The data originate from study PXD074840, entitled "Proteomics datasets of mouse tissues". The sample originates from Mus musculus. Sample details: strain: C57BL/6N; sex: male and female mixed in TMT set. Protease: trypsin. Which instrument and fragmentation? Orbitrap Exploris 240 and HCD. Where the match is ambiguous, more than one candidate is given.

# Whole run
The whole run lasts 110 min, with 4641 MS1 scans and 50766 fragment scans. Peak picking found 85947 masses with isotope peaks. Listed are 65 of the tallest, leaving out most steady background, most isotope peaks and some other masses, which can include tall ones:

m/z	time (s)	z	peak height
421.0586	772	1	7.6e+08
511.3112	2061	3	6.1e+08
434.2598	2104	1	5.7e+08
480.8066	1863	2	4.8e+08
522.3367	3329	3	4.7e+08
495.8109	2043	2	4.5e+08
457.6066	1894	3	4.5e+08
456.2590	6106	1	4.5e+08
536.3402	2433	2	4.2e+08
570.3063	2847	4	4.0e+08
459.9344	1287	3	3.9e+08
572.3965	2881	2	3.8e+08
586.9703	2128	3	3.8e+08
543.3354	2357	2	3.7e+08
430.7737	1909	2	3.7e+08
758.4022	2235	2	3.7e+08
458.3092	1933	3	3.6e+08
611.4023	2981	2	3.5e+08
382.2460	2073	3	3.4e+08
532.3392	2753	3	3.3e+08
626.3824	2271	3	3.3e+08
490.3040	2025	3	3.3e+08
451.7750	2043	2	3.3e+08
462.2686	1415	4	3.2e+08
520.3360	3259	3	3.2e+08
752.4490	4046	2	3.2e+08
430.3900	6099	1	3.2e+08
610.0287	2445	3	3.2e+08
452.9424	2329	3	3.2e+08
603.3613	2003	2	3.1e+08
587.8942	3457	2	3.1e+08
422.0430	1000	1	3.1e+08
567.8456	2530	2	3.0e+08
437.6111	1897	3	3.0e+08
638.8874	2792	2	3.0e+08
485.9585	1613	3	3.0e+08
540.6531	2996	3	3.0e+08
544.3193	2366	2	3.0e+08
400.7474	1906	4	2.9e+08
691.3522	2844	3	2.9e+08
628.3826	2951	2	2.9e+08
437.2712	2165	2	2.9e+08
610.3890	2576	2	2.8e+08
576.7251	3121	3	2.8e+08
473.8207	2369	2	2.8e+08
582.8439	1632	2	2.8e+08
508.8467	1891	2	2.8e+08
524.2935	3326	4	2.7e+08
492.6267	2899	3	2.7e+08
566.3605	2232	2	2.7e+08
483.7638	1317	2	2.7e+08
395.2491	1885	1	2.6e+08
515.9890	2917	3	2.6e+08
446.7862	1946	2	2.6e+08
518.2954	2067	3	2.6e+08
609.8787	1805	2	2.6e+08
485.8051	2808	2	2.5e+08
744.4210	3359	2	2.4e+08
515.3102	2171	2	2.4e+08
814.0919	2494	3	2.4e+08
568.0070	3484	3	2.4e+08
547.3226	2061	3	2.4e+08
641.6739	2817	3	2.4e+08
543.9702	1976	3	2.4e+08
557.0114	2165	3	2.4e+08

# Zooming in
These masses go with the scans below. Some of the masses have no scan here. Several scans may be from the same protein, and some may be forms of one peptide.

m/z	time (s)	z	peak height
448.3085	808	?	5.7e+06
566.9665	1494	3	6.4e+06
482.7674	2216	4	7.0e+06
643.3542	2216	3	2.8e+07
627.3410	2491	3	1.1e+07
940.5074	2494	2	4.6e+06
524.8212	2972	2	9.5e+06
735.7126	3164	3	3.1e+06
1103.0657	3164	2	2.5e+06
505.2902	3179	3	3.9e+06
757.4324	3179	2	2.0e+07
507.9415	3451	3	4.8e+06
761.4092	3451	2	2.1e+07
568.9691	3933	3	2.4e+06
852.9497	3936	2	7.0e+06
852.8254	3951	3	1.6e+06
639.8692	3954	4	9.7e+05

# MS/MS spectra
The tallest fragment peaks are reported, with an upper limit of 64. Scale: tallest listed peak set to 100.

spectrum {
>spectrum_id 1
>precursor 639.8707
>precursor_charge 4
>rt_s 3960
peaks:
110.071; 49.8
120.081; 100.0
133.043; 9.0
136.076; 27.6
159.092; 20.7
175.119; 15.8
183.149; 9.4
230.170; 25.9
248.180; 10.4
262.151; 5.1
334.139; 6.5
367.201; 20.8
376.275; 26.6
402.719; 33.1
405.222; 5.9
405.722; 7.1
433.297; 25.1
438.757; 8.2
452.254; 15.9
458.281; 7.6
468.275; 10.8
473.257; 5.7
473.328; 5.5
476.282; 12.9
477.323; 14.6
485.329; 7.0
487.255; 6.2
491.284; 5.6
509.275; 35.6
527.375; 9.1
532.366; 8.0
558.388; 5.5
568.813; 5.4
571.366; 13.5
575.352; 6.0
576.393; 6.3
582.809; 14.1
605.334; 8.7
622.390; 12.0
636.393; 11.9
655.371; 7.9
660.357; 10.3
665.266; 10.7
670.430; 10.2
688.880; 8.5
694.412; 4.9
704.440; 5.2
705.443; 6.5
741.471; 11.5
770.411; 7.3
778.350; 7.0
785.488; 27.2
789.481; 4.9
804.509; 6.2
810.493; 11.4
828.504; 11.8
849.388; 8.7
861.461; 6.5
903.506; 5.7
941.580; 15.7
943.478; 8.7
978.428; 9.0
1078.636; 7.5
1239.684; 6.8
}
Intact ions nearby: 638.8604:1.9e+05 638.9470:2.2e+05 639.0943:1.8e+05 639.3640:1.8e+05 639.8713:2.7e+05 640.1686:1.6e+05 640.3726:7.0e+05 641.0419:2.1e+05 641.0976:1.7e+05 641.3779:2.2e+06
Interpretation: (tmt)-EVPIGSWQLHYVTLQVTK(tmt) (0.90)
From: Meprin A subunit beta (Mep1b, Q61847)
Identified fragments: {"110.071": "immonium H", "136.076": "immonium Y", "159.092": "immonium W", "230.170": "whole tag", "376.275": "y1", "458.281": "b2", "477.323": "y2", "576.393": "y3", "688.880": "b10++", "770.411": "b11++", "861.461": "b13-H2O++", "1239.684": "b9"}

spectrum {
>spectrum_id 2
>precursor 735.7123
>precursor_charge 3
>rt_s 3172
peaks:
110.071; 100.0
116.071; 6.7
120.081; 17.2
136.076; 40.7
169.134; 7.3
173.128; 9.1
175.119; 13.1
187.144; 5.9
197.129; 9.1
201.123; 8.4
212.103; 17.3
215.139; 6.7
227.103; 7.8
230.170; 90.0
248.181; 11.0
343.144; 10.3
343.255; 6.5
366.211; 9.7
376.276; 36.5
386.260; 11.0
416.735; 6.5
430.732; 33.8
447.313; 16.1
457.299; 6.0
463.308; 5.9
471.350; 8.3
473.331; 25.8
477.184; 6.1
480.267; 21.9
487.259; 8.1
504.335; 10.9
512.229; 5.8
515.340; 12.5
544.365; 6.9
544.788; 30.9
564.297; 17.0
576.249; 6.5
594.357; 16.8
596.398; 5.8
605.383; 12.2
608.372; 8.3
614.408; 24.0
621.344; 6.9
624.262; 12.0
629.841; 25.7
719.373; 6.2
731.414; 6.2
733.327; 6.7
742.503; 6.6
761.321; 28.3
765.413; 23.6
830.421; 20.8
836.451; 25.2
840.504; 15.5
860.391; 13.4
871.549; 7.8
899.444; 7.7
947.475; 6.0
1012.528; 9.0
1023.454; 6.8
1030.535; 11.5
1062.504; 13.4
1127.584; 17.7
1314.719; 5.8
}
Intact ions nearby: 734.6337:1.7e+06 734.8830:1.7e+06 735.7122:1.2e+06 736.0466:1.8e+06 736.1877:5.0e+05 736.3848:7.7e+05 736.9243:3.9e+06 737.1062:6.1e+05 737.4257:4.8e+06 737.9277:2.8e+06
Interpretation: (tmt)-GPGTSSGGLSIDDINLSETR (0.90)
From: Meprin A subunit beta (Mep1b, Q61847)
Identified fragments: {"175.119": "y1", "230.170": "whole tag", "416.735": "y7++", "719.373": "y6", "830.421": "b8", "947.475": "y8", "1012.528": "b10-H2O", "1030.535": "b10", "1062.504": "y9"}

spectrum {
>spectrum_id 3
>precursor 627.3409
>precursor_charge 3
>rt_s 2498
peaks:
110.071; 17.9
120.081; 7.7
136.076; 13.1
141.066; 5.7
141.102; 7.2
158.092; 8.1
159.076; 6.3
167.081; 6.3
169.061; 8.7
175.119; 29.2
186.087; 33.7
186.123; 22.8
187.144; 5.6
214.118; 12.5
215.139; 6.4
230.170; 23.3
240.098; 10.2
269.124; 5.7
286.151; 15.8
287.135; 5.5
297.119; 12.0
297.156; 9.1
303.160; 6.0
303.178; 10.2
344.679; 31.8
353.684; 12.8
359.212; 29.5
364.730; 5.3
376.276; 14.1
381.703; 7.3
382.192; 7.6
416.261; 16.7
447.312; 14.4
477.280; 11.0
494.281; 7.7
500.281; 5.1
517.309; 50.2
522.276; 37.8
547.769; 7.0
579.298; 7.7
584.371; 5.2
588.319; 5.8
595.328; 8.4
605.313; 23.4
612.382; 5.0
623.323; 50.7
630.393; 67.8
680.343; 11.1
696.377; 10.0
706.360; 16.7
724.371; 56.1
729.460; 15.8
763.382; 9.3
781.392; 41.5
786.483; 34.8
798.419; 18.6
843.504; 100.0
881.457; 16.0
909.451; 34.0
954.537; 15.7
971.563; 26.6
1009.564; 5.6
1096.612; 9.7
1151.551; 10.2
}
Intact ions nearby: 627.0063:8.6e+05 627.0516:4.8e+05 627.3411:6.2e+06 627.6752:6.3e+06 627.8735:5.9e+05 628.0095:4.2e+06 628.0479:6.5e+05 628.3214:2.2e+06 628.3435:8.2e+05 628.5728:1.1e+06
Interpretation: (tmt)-EYTTGQQGGVLTLQR (0.99)
From: Meprin A subunit beta (Mep1b, Q61847)
Identified fragments: {"136.076": "immonium Y", "141.066": "internal TG-H2O", "158.092": "y1-NH3", "159.076": "internal TG", "175.119": "y1", "186.087": "internal GQ", "187.144": "internal LT-CO", "214.118": "internal GGV", "215.139": "internal LT", "230.170": "whole tag", "269.124": "internal TGQ-H2O", "286.151": "y2-NH3", "287.135": "internal TGQ", "303.178": "y2", "359.212": "b1", "416.261": "y3", "477.280": "y9-H2O++", "494.281": "a2", "500.281": "y4-NH3", "517.309": "y4", "522.276": "b2", "595.328": "a3", "605.313": "b3-H2O", "612.382": "y5-H2O", "623.323": "b3", "630.393": "y5", "696.377": "a4", "706.360": "b4-H2O", "724.371": "b4", "729.460": "y6", "763.382": "b5-H2O", "781.392": "b5", "786.483": "y7", "843.504": "y8", "881.457": "a6", "909.451": "b6", "954.537": "y9-NH3", "971.563": "y9", "1151.551": "b9"}

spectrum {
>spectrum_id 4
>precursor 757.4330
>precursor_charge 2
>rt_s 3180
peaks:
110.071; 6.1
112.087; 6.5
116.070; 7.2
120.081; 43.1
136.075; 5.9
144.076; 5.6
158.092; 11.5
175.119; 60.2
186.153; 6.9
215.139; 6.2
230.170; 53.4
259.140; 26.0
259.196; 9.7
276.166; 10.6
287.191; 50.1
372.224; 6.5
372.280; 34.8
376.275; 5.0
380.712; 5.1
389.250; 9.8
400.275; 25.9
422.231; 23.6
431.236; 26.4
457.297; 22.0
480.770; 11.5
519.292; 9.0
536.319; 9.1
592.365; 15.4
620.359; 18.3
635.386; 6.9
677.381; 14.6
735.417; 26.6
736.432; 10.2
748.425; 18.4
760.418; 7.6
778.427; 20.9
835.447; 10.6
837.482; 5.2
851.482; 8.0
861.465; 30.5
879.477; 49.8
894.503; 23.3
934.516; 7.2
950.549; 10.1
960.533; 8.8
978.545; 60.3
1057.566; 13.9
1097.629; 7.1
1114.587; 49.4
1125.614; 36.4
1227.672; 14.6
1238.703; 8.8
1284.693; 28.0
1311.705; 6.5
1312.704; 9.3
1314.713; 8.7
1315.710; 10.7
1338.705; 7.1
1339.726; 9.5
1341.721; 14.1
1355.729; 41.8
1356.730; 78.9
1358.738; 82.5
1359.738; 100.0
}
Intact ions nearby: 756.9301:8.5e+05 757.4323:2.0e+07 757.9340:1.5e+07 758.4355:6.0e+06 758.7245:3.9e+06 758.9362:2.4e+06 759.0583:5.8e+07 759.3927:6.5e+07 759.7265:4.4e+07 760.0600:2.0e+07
Interpretation: (tmt)-GIGYGTTVFITR (0.99)
From: Meprin A subunit beta (Mep1b, Q61847)
Identified fragments: {"112.087": "immonium R-NH3", "120.081": "immonium F", "136.075": "immonium Y", "158.092": "y1-NH3", "175.119": "y1", "215.139": "internal IT", "230.170": "whole tag", "259.140": "y2-NH3", "259.196": "a1", "276.166": "y2", "287.191": "b1", "372.224": "y3-NH3", "372.280": "a2", "389.250": "y3", "400.275": "b2", "457.297": "b3", "519.292": "y4-NH3", "536.319": "y4", "592.365": "a4", "620.359": "b4", "635.386": "y5", "677.381": "b5", "736.432": "y6", "748.425": "p-H2O++", "760.418": "b6-H2O", "778.427": "b6", "837.482": "y7", "851.482": "a7", "861.465": "b7-H2O", "879.477": "b7", "894.503": "y8", "950.549": "a8", "960.533": "b8-H2O", "978.545": "b8", "1057.566": "y9", "1114.587": "y10", "1125.614": "b9", "1227.672": "y11", "1238.703": "b10"}

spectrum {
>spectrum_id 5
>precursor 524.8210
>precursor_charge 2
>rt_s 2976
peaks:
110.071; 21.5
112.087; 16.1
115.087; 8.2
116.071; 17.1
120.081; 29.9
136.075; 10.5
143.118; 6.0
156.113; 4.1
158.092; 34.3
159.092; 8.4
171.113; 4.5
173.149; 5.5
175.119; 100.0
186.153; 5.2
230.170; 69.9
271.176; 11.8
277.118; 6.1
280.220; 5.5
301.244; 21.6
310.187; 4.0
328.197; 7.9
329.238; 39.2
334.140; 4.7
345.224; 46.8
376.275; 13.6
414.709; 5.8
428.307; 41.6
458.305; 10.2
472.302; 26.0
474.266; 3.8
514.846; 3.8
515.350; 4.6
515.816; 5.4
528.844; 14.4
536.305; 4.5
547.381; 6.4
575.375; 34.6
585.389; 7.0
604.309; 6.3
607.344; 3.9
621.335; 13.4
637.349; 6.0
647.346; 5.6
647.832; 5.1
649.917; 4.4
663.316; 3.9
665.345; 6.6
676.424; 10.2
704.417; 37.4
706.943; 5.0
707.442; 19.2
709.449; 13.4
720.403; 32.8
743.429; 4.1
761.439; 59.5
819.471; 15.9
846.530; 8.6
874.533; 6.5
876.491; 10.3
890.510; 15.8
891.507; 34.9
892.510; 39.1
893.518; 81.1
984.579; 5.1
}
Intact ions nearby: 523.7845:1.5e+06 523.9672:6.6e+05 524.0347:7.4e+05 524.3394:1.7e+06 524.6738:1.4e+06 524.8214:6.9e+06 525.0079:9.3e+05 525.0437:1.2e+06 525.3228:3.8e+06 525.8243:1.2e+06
Interpretation: (tmt)-VVFEGLR (0.99)
From: Meprin A subunit beta (Mep1b, Q61847)
Identified fragments: {"112.087": "immonium R-NH3", "120.081": "immonium F", "143.118": "internal GL-CO", "158.092": "y1-NH3", "171.113": "internal GL", "175.119": "y1", "230.170": "whole tag", "271.176": "y2-NH3", "277.118": "internal FE", "301.244": "a1", "328.197": "y3-NH3", "329.238": "b1", "334.140": "internal FEG", "345.224": "y3", "428.307": "b2", "474.266": "y4", "515.816": "p-H2O++", "547.381": "a3", "575.375": "b3", "604.309": "y5-NH3", "621.335": "y5", "676.424": "a4", "704.417": "b4", "720.403": "y6", "743.429": "b5-H2O", "761.439": "b5"}

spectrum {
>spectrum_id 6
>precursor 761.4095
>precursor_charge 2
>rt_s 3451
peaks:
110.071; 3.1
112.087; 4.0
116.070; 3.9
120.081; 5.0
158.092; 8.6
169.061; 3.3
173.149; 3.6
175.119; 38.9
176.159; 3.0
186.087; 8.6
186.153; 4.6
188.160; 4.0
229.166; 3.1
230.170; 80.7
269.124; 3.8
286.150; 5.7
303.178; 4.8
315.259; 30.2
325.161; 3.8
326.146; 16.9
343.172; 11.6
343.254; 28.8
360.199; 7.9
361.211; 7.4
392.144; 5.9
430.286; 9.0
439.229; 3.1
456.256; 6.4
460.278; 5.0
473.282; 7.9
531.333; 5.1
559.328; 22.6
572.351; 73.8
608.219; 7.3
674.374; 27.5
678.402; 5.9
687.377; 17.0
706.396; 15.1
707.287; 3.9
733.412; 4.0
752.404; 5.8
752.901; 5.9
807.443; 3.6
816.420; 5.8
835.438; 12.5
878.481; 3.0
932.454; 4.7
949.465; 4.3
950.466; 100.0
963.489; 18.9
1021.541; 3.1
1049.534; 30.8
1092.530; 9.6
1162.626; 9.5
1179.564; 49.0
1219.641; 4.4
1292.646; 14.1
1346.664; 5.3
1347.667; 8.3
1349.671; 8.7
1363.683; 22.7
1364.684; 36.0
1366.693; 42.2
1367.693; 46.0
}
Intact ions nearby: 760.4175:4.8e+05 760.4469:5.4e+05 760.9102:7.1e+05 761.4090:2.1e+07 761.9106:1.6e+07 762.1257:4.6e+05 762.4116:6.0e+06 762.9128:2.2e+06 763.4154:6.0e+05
Interpretation: (tmt)-ISEFEDVIGQR (0.99)
From: Meprin A subunit beta (Mep1b, Q61847)
Identified fragments: {"112.087": "immonium R-NH3", "120.081": "immonium F", "158.092": "y1-NH3", "175.119": "y1", "186.087": "internal GQ", "230.170": "whole tag", "286.150": "y2-NH3", "303.178": "y2", "315.259": "a1", "343.172": "y3-NH3", "343.254": "b1", "360.199": "y3", "392.144": "internal FED", "430.286": "b2", "456.256": "y4-NH3", "473.282": "y4", "531.333": "a3", "559.328": "b3", "572.351": "y5", "678.402": "a4", "687.377": "y6", "706.396": "b4", "752.404": "p-H2O++", "752.901": "p-NH3++", "807.443": "a5", "816.420": "y7", "835.438": "b5", "932.454": "b6-H2O", "950.466": "b6", "963.489": "y8", "1021.541": "a7", "1049.534": "b7", "1092.530": "y9", "1162.626": "b8", "1179.564": "y10", "1219.641": "b9"}

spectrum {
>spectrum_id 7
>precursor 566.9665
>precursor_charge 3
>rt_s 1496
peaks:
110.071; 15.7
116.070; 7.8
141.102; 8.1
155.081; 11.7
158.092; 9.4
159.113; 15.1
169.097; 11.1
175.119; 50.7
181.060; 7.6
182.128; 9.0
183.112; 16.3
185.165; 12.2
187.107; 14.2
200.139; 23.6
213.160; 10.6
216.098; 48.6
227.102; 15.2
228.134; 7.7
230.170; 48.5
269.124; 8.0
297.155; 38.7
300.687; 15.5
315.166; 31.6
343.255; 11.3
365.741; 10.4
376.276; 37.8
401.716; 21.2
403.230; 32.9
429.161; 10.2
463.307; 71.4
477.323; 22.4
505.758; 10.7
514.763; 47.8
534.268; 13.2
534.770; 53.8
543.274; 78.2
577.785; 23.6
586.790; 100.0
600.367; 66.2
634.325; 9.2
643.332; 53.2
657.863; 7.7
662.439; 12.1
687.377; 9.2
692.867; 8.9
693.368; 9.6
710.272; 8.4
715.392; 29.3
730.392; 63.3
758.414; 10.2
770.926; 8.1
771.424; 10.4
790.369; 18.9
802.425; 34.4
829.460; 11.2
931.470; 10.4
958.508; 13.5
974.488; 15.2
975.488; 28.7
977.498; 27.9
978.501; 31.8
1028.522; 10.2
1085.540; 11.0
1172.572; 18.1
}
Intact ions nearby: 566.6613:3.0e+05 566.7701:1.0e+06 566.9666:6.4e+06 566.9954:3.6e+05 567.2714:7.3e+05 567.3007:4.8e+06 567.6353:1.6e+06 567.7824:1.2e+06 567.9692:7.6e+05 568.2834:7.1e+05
Interpretation: VSQVLSGPESDHSK(tmt) (0.99)
From: Meprin A subunit beta (Mep1b, Q61847)
Identified fragments: {"110.071": "immonium H", "155.081": "internal GP", "159.113": "a2", "169.097": "b2-H2O", "185.165": "internal VL-CO", "187.107": "b2", "200.139": "internal QV-CO", "213.160": "internal VL", "216.098": "internal SQ", "227.102": "internal PE", "228.134": "internal QV", "230.170": "whole tag", "297.155": "b3-H2O", "300.687": "y3++", "315.166": "b3", "376.276": "y1", "401.716": "y5++", "429.161": "internal PESD", "463.307": "y2", "505.758": "y7-H2O++", "514.763": "y7++", "534.268": "y8-H2O++", "543.274": "y8++", "577.785": "y9-H2O++", "586.790": "y9++", "600.367": "y3", "634.325": "y10-H2O++", "643.332": "y10++", "692.867": "y11++", "693.368": "y11++ isotope", "715.392": "y4", "802.425": "y5", "931.470": "y6", "1028.522": "y7", "1085.540": "y8", "1172.572": "y9"}

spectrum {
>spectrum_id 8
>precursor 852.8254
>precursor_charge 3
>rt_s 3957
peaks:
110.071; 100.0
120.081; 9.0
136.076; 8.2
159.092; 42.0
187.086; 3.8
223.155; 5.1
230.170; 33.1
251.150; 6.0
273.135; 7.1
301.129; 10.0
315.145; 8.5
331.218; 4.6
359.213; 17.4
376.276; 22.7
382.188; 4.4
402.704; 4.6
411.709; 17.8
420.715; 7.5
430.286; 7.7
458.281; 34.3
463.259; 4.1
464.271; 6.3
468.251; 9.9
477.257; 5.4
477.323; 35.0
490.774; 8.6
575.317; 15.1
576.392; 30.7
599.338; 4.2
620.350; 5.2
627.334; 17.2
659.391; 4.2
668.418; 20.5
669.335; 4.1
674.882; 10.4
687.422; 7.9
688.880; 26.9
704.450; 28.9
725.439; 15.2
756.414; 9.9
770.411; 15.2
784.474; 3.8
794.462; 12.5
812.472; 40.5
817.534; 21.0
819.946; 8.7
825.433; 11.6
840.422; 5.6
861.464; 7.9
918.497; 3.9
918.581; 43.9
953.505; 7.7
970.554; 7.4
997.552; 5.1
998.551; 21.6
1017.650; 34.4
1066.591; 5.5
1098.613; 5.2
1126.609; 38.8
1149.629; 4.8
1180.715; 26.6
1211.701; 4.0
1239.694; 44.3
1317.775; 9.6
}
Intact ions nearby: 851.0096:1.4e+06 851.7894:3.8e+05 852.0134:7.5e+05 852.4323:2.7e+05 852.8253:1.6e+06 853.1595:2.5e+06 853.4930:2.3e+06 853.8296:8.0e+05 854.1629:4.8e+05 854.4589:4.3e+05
Same neutral mass as scan 1, in a different charge state and at about the same time. The peaks in common include scan 1's b2, b9, b10++, b11++, y1, y2 and y3.
Interpretation: (tmt)-EVPIGSWQLHYVTLQVTK(tmt) (0.99)
From: Meprin A subunit beta (Mep1b, Q61847)
Identified fragments: {"110.071": "immonium H", "136.076": "immonium Y", "159.092": "immonium W", "223.155": "internal LH-CO", "230.170": "whole tag", "251.150": "internal LH", "273.135": "internal HY-CO", "301.129": "internal HY", "315.145": "internal WQ", "331.218": "a1", "359.213": "b1", "376.276": "y1", "430.286": "a2", "458.281": "b2", "477.323": "y2", "576.392": "y3", "659.391": "y9++", "668.418": "b4", "669.335": "internal PIGSWQ", "687.422": "y4-NH3", "688.880": "b10++", "704.450": "y4", "725.439": "b5", "770.411": "b11++", "784.474": "a6", "794.462": "b6-H2O", "812.472": "b6", "817.534": "y5", "819.946": "b12++", "861.464": "b13-H2O++", "918.497": "b14-NH3++", "918.581": "y6", "970.554": "a7", "998.551": "b7", "1017.650": "y7", "1098.613": "a8", "1126.609": "b8", "1180.715": "y8", "1211.701": "a9", "1239.694": "b9", "1317.775": "y9"}

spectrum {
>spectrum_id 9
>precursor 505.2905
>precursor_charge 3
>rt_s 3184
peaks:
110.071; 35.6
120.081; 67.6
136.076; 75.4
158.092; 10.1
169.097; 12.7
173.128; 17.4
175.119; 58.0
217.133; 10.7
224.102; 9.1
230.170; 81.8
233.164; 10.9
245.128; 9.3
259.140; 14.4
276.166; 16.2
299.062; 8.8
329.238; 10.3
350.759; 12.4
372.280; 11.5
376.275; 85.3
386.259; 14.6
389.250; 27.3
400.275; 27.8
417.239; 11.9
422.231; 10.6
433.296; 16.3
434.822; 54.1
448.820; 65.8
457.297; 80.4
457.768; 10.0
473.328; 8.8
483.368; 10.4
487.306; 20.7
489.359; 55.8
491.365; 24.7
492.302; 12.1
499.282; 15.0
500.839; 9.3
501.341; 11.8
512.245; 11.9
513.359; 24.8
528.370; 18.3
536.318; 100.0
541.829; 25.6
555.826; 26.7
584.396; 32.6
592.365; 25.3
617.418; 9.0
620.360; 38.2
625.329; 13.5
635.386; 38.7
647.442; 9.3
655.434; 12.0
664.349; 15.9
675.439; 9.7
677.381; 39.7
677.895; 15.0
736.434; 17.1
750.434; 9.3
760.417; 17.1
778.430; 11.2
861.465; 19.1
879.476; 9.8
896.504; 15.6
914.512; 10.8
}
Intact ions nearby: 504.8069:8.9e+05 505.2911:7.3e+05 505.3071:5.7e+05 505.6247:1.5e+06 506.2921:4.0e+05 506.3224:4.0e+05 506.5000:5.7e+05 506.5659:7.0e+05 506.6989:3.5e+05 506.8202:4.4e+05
The same neutral mass as scan 4, at another charge and at about the same time. Shared peaks include scan 4's b6, b7, y1, y2, y3, y4, y5 and y6.
Interpretation: (tmt)-GIGYGTTVFITR (0.99)
From: Meprin A subunit beta (Mep1b, Q61847)
Identified fragments: {"120.081": "immonium F", "136.076": "immonium Y", "158.092": "y1-NH3", "175.119": "y1", "230.170": "whole tag", "259.140": "y2-NH3", "276.166": "y2", "372.280": "a2", "389.250": "y3", "400.275": "b2", "457.297": "b3", "499.282": "p-H2O+++", "536.318": "y4", "592.365": "a4", "620.360": "b4", "635.386": "y5", "677.381": "b5", "736.434": "y6", "750.434": "a6", "760.417": "b6-H2O", "778.430": "b6", "861.465": "b7-H2O", "879.476": "b7"}

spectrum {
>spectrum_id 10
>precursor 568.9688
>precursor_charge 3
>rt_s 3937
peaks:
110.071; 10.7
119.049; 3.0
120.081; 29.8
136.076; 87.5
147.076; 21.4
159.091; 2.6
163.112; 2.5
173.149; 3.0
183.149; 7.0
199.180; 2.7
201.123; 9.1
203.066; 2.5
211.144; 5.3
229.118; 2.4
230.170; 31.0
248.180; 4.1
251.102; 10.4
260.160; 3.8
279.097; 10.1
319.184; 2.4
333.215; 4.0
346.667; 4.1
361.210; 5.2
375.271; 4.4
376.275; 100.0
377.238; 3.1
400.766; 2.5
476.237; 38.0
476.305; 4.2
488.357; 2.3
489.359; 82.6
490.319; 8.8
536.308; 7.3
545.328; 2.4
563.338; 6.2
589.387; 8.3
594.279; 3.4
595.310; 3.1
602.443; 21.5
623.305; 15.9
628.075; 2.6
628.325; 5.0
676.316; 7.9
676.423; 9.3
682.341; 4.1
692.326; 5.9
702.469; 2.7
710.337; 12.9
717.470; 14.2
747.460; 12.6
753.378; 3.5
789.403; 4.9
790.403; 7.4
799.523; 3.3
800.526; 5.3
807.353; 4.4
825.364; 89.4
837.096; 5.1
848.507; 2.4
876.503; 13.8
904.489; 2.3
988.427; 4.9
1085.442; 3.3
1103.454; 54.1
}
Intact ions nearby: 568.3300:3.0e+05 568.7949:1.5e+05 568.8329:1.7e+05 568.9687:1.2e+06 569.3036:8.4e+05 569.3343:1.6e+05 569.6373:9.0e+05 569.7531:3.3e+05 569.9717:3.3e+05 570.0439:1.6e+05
Interpretation: (tmt)-MDFSDYDLLK(tmt) (0.99)
From: Meprin A subunit beta (Mep1b, Q61847)
Identified fragments: {"120.081": "immonium F", "136.076": "immonium Y", "201.123": "internal DL-CO", "203.066": "internal SD", "229.118": "internal DL", "230.170": "whole tag", "251.102": "internal DY-CO", "279.097": "internal DY", "333.215": "a1", "361.210": "b1", "376.275": "y1", "476.237": "b2", "489.359": "y2", "595.310": "a3", "602.443": "y3", "623.305": "b3", "682.341": "a4", "692.326": "b4-H2O", "710.337": "b4", "717.470": "y4", "807.353": "b5-H2O", "825.364": "b5", "988.427": "b6", "1085.442": "b7-H2O", "1103.454": "b7"}
Probable co-eluting peptide: (tmt)-FVSLAELQ [z=2] - y1 147.076, y2 260.160, b2 476.305, b3 563.338, b4 676.423, b5 747.460, b6 876.503

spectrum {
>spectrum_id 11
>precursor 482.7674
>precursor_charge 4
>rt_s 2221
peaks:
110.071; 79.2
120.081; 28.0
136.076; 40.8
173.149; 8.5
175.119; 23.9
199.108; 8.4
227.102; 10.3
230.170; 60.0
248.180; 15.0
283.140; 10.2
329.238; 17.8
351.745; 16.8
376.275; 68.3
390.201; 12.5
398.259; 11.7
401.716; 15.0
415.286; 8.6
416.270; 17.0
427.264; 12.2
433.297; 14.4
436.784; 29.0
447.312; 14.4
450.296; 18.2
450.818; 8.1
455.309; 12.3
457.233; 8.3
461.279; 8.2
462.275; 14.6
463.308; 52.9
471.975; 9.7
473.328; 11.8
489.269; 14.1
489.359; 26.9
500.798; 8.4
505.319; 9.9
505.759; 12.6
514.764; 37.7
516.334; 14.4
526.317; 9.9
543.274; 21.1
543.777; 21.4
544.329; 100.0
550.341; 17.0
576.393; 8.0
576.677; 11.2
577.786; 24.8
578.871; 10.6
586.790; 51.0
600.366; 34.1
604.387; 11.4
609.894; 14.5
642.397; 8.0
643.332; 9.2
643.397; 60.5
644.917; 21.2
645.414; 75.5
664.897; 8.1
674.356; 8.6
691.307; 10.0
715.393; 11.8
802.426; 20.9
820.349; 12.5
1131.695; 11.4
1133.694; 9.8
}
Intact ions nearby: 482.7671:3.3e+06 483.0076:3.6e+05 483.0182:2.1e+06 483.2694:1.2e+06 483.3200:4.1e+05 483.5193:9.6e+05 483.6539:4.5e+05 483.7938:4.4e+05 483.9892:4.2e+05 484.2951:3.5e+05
Relative to scan 7, this peptide measures about 229.16 Da heavier. Shared peaks include scan 7's y3, y4, y5, y5++, y7++, y8++, y9++ and y10++. Moved by the same mass: that scan's b2 to 416.270, b3 to 544.329.
Interpretation: (tmt)-VSQVLSGPESDHSK(tmt) (0.99)
From: Meprin A subunit beta (Mep1b, Q61847)
Identified fragments: {"110.071": "immonium H", "199.108": "internal PE-CO", "227.102": "internal PE", "230.170": "whole tag", "329.238": "b1", "376.275": "y1", "398.259": "b2-H2O", "401.716": "y5++", "416.270": "b2", "457.233": "y6-H2O++", "463.308": "y2", "505.759": "y7-H2O++", "514.764": "y7++", "516.334": "a3", "526.317": "b3-H2O", "543.274": "y8++", "543.777": "y8++ isotope", "544.329": "b3", "577.786": "y9-H2O++", "586.790": "y9++", "600.366": "y3", "643.332": "y10++", "643.397": "b4", "715.393": "y4", "802.426": "y5"}

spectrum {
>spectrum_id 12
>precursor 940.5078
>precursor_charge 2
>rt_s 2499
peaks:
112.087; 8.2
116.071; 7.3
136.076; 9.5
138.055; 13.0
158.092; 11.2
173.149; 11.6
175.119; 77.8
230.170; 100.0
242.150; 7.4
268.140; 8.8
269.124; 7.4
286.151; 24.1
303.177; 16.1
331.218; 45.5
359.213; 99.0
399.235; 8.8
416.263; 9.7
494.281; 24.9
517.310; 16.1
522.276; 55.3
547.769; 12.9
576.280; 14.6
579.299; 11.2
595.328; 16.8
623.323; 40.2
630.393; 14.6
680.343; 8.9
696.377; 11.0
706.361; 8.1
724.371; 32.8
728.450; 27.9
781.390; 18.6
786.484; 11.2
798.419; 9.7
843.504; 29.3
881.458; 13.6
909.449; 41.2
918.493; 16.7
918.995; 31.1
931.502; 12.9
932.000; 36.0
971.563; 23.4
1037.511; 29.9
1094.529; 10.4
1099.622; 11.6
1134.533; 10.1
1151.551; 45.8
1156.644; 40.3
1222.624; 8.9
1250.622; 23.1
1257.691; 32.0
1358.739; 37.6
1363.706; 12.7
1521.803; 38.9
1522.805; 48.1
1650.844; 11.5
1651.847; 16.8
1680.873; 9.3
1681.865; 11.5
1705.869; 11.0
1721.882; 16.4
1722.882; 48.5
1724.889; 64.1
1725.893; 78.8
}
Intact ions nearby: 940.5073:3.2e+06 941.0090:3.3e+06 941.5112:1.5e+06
Same neutral mass as scan 3, in a different charge state and at about the same time. Recurring here: scan 3's y1, y2, y3, y4, y5, y7, y8 and y9.
Interpretation: (tmt)-EYTTGQQGGVLTLQR (0.99)
From: Meprin A subunit beta (Mep1b, Q61847)
Identified fragments: {"112.087": "immonium R-NH3", "136.076": "immonium Y", "158.092": "y1-NH3", "175.119": "y1", "230.170": "whole tag", "242.150": "internal LQ", "286.151": "y2-NH3", "303.177": "y2", "331.218": "a1", "359.213": "b1", "399.235": "y3-NH3", "416.263": "y3", "494.281": "a2", "517.310": "y4", "522.276": "b2", "595.328": "a3", "623.323": "b3", "630.393": "y5", "696.377": "a4", "706.361": "b4-H2O", "724.371": "b4", "781.390": "b5", "786.484": "y7", "843.504": "y8", "881.458": "a6", "909.449": "b6", "931.502": "p-H2O++", "932.000": "p-NH3++", "971.563": "y9", "1037.511": "b7", "1094.529": "b8", "1099.622": "y10", "1134.533": "b9-NH3", "1151.551": "b9", "1156.644": "y11", "1222.624": "a10", "1250.622": "b10", "1257.691": "y12", "1358.739": "y13", "1363.706": "b11", "1521.803": "y14", "1522.805": "y14 isotope"}

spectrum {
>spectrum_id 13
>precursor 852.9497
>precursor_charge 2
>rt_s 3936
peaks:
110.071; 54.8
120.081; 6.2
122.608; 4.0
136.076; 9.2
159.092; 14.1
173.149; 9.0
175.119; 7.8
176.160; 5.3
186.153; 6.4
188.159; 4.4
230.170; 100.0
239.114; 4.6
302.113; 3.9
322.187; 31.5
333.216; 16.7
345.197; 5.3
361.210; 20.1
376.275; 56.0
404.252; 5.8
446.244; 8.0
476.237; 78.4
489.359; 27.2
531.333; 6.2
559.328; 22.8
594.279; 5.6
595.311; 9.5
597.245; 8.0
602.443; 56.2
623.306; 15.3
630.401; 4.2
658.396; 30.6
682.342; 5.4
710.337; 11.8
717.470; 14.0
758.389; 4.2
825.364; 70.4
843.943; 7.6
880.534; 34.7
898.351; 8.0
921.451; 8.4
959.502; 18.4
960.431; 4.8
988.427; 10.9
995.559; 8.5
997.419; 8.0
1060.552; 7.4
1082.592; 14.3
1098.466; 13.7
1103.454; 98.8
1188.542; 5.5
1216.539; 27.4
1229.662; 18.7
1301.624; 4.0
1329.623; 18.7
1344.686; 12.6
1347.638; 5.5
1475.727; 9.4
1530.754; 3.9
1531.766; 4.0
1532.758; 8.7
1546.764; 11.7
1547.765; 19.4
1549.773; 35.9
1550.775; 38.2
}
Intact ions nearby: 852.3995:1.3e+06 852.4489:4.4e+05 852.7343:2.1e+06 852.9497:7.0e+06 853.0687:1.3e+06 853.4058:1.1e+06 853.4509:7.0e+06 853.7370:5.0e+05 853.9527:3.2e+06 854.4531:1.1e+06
Same neutral mass as scan 10, in a different charge state and at about the same time. The peaks in common include scan 10's b4, b5, b6, b7, y1, y2, y3 and y4.
Interpretation: (tmt)-MDFSDYDLLK(tmt) (0.99)
From: Meprin A subunit beta (Mep1b, Q61847)
Identified fragments: {"120.081": "immonium F", "136.076": "immonium Y", "230.170": "whole tag", "333.216": "a1", "361.210": "b1", "376.275": "y1", "476.237": "b2", "489.359": "y2", "595.311": "a3", "602.443": "y3", "623.306": "b3", "682.342": "a4", "710.337": "b4", "717.470": "y4", "825.364": "b5", "843.943": "p-H2O++", "880.534": "y5", "960.431": "a6", "988.427": "b6", "995.559": "y6", "1082.592": "y7", "1103.454": "b7", "1188.542": "a8", "1216.539": "b8", "1229.662": "y8", "1301.624": "a9", "1329.623": "b9", "1344.686": "y9"}
Probable co-eluting peptide: (tmt)-DTLVWDTPYHTVWDC(cam)DFR [z=3] - y1 175.119, y2 322.187, b2 446.244, b3 559.328, y4 597.245, b4 658.396, y6 898.351, b6 959.502, y7 997.419, b7 1060.552, y8 1098.466

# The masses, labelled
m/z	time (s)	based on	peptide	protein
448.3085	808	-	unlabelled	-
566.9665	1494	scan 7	VSQVLSGPESDHSK(tmt)	Mep1b
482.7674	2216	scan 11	(tmt)-VSQVLSGPESDHSK(tmt)	Mep1b
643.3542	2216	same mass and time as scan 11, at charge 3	(tmt)-VSQVLSGPESDHSK(tmt)	Mep1b
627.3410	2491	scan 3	(tmt)-EYTTGQQGGVLTLQR	Mep1b
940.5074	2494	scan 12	(tmt)-EYTTGQQGGVLTLQR	Mep1b
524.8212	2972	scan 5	(tmt)-VVFEGLR	Mep1b
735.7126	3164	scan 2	(tmt)-GPGTSSGGLSIDDINLSETR	Mep1b
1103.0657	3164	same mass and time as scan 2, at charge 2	(tmt)-GPGTSSGGLSIDDINLSETR	Mep1b
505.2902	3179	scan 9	(tmt)-GIGYGTTVFITR	Mep1b
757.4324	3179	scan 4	(tmt)-GIGYGTTVFITR	Mep1b
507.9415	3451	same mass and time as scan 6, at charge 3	(tmt)-ISEFEDVIGQR	Mep1b
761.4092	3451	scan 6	(tmt)-ISEFEDVIGQR	Mep1b
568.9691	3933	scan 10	(tmt)-MDFSDYDLLK(tmt)	Mep1b
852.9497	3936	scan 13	(tmt)-MDFSDYDLLK(tmt)	Mep1b
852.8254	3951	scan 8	(tmt)-EVPIGSWQLHYVTLQVTK(tmt)	Mep1b
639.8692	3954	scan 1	(tmt)-EVPIGSWQLHYVTLQVTK(tmt)	Mep1b

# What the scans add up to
- Scans 1, 2, 3, 4, 5, 6, 7, 8, 9, 10, 11, 12 and 13: 8 peptides of Meprin A subunit beta (Mep1b, Q61847). These scans cover residues 229-249, 289-302, 362-376, 380-397, 401-427 and 555-566 of its 704 residues.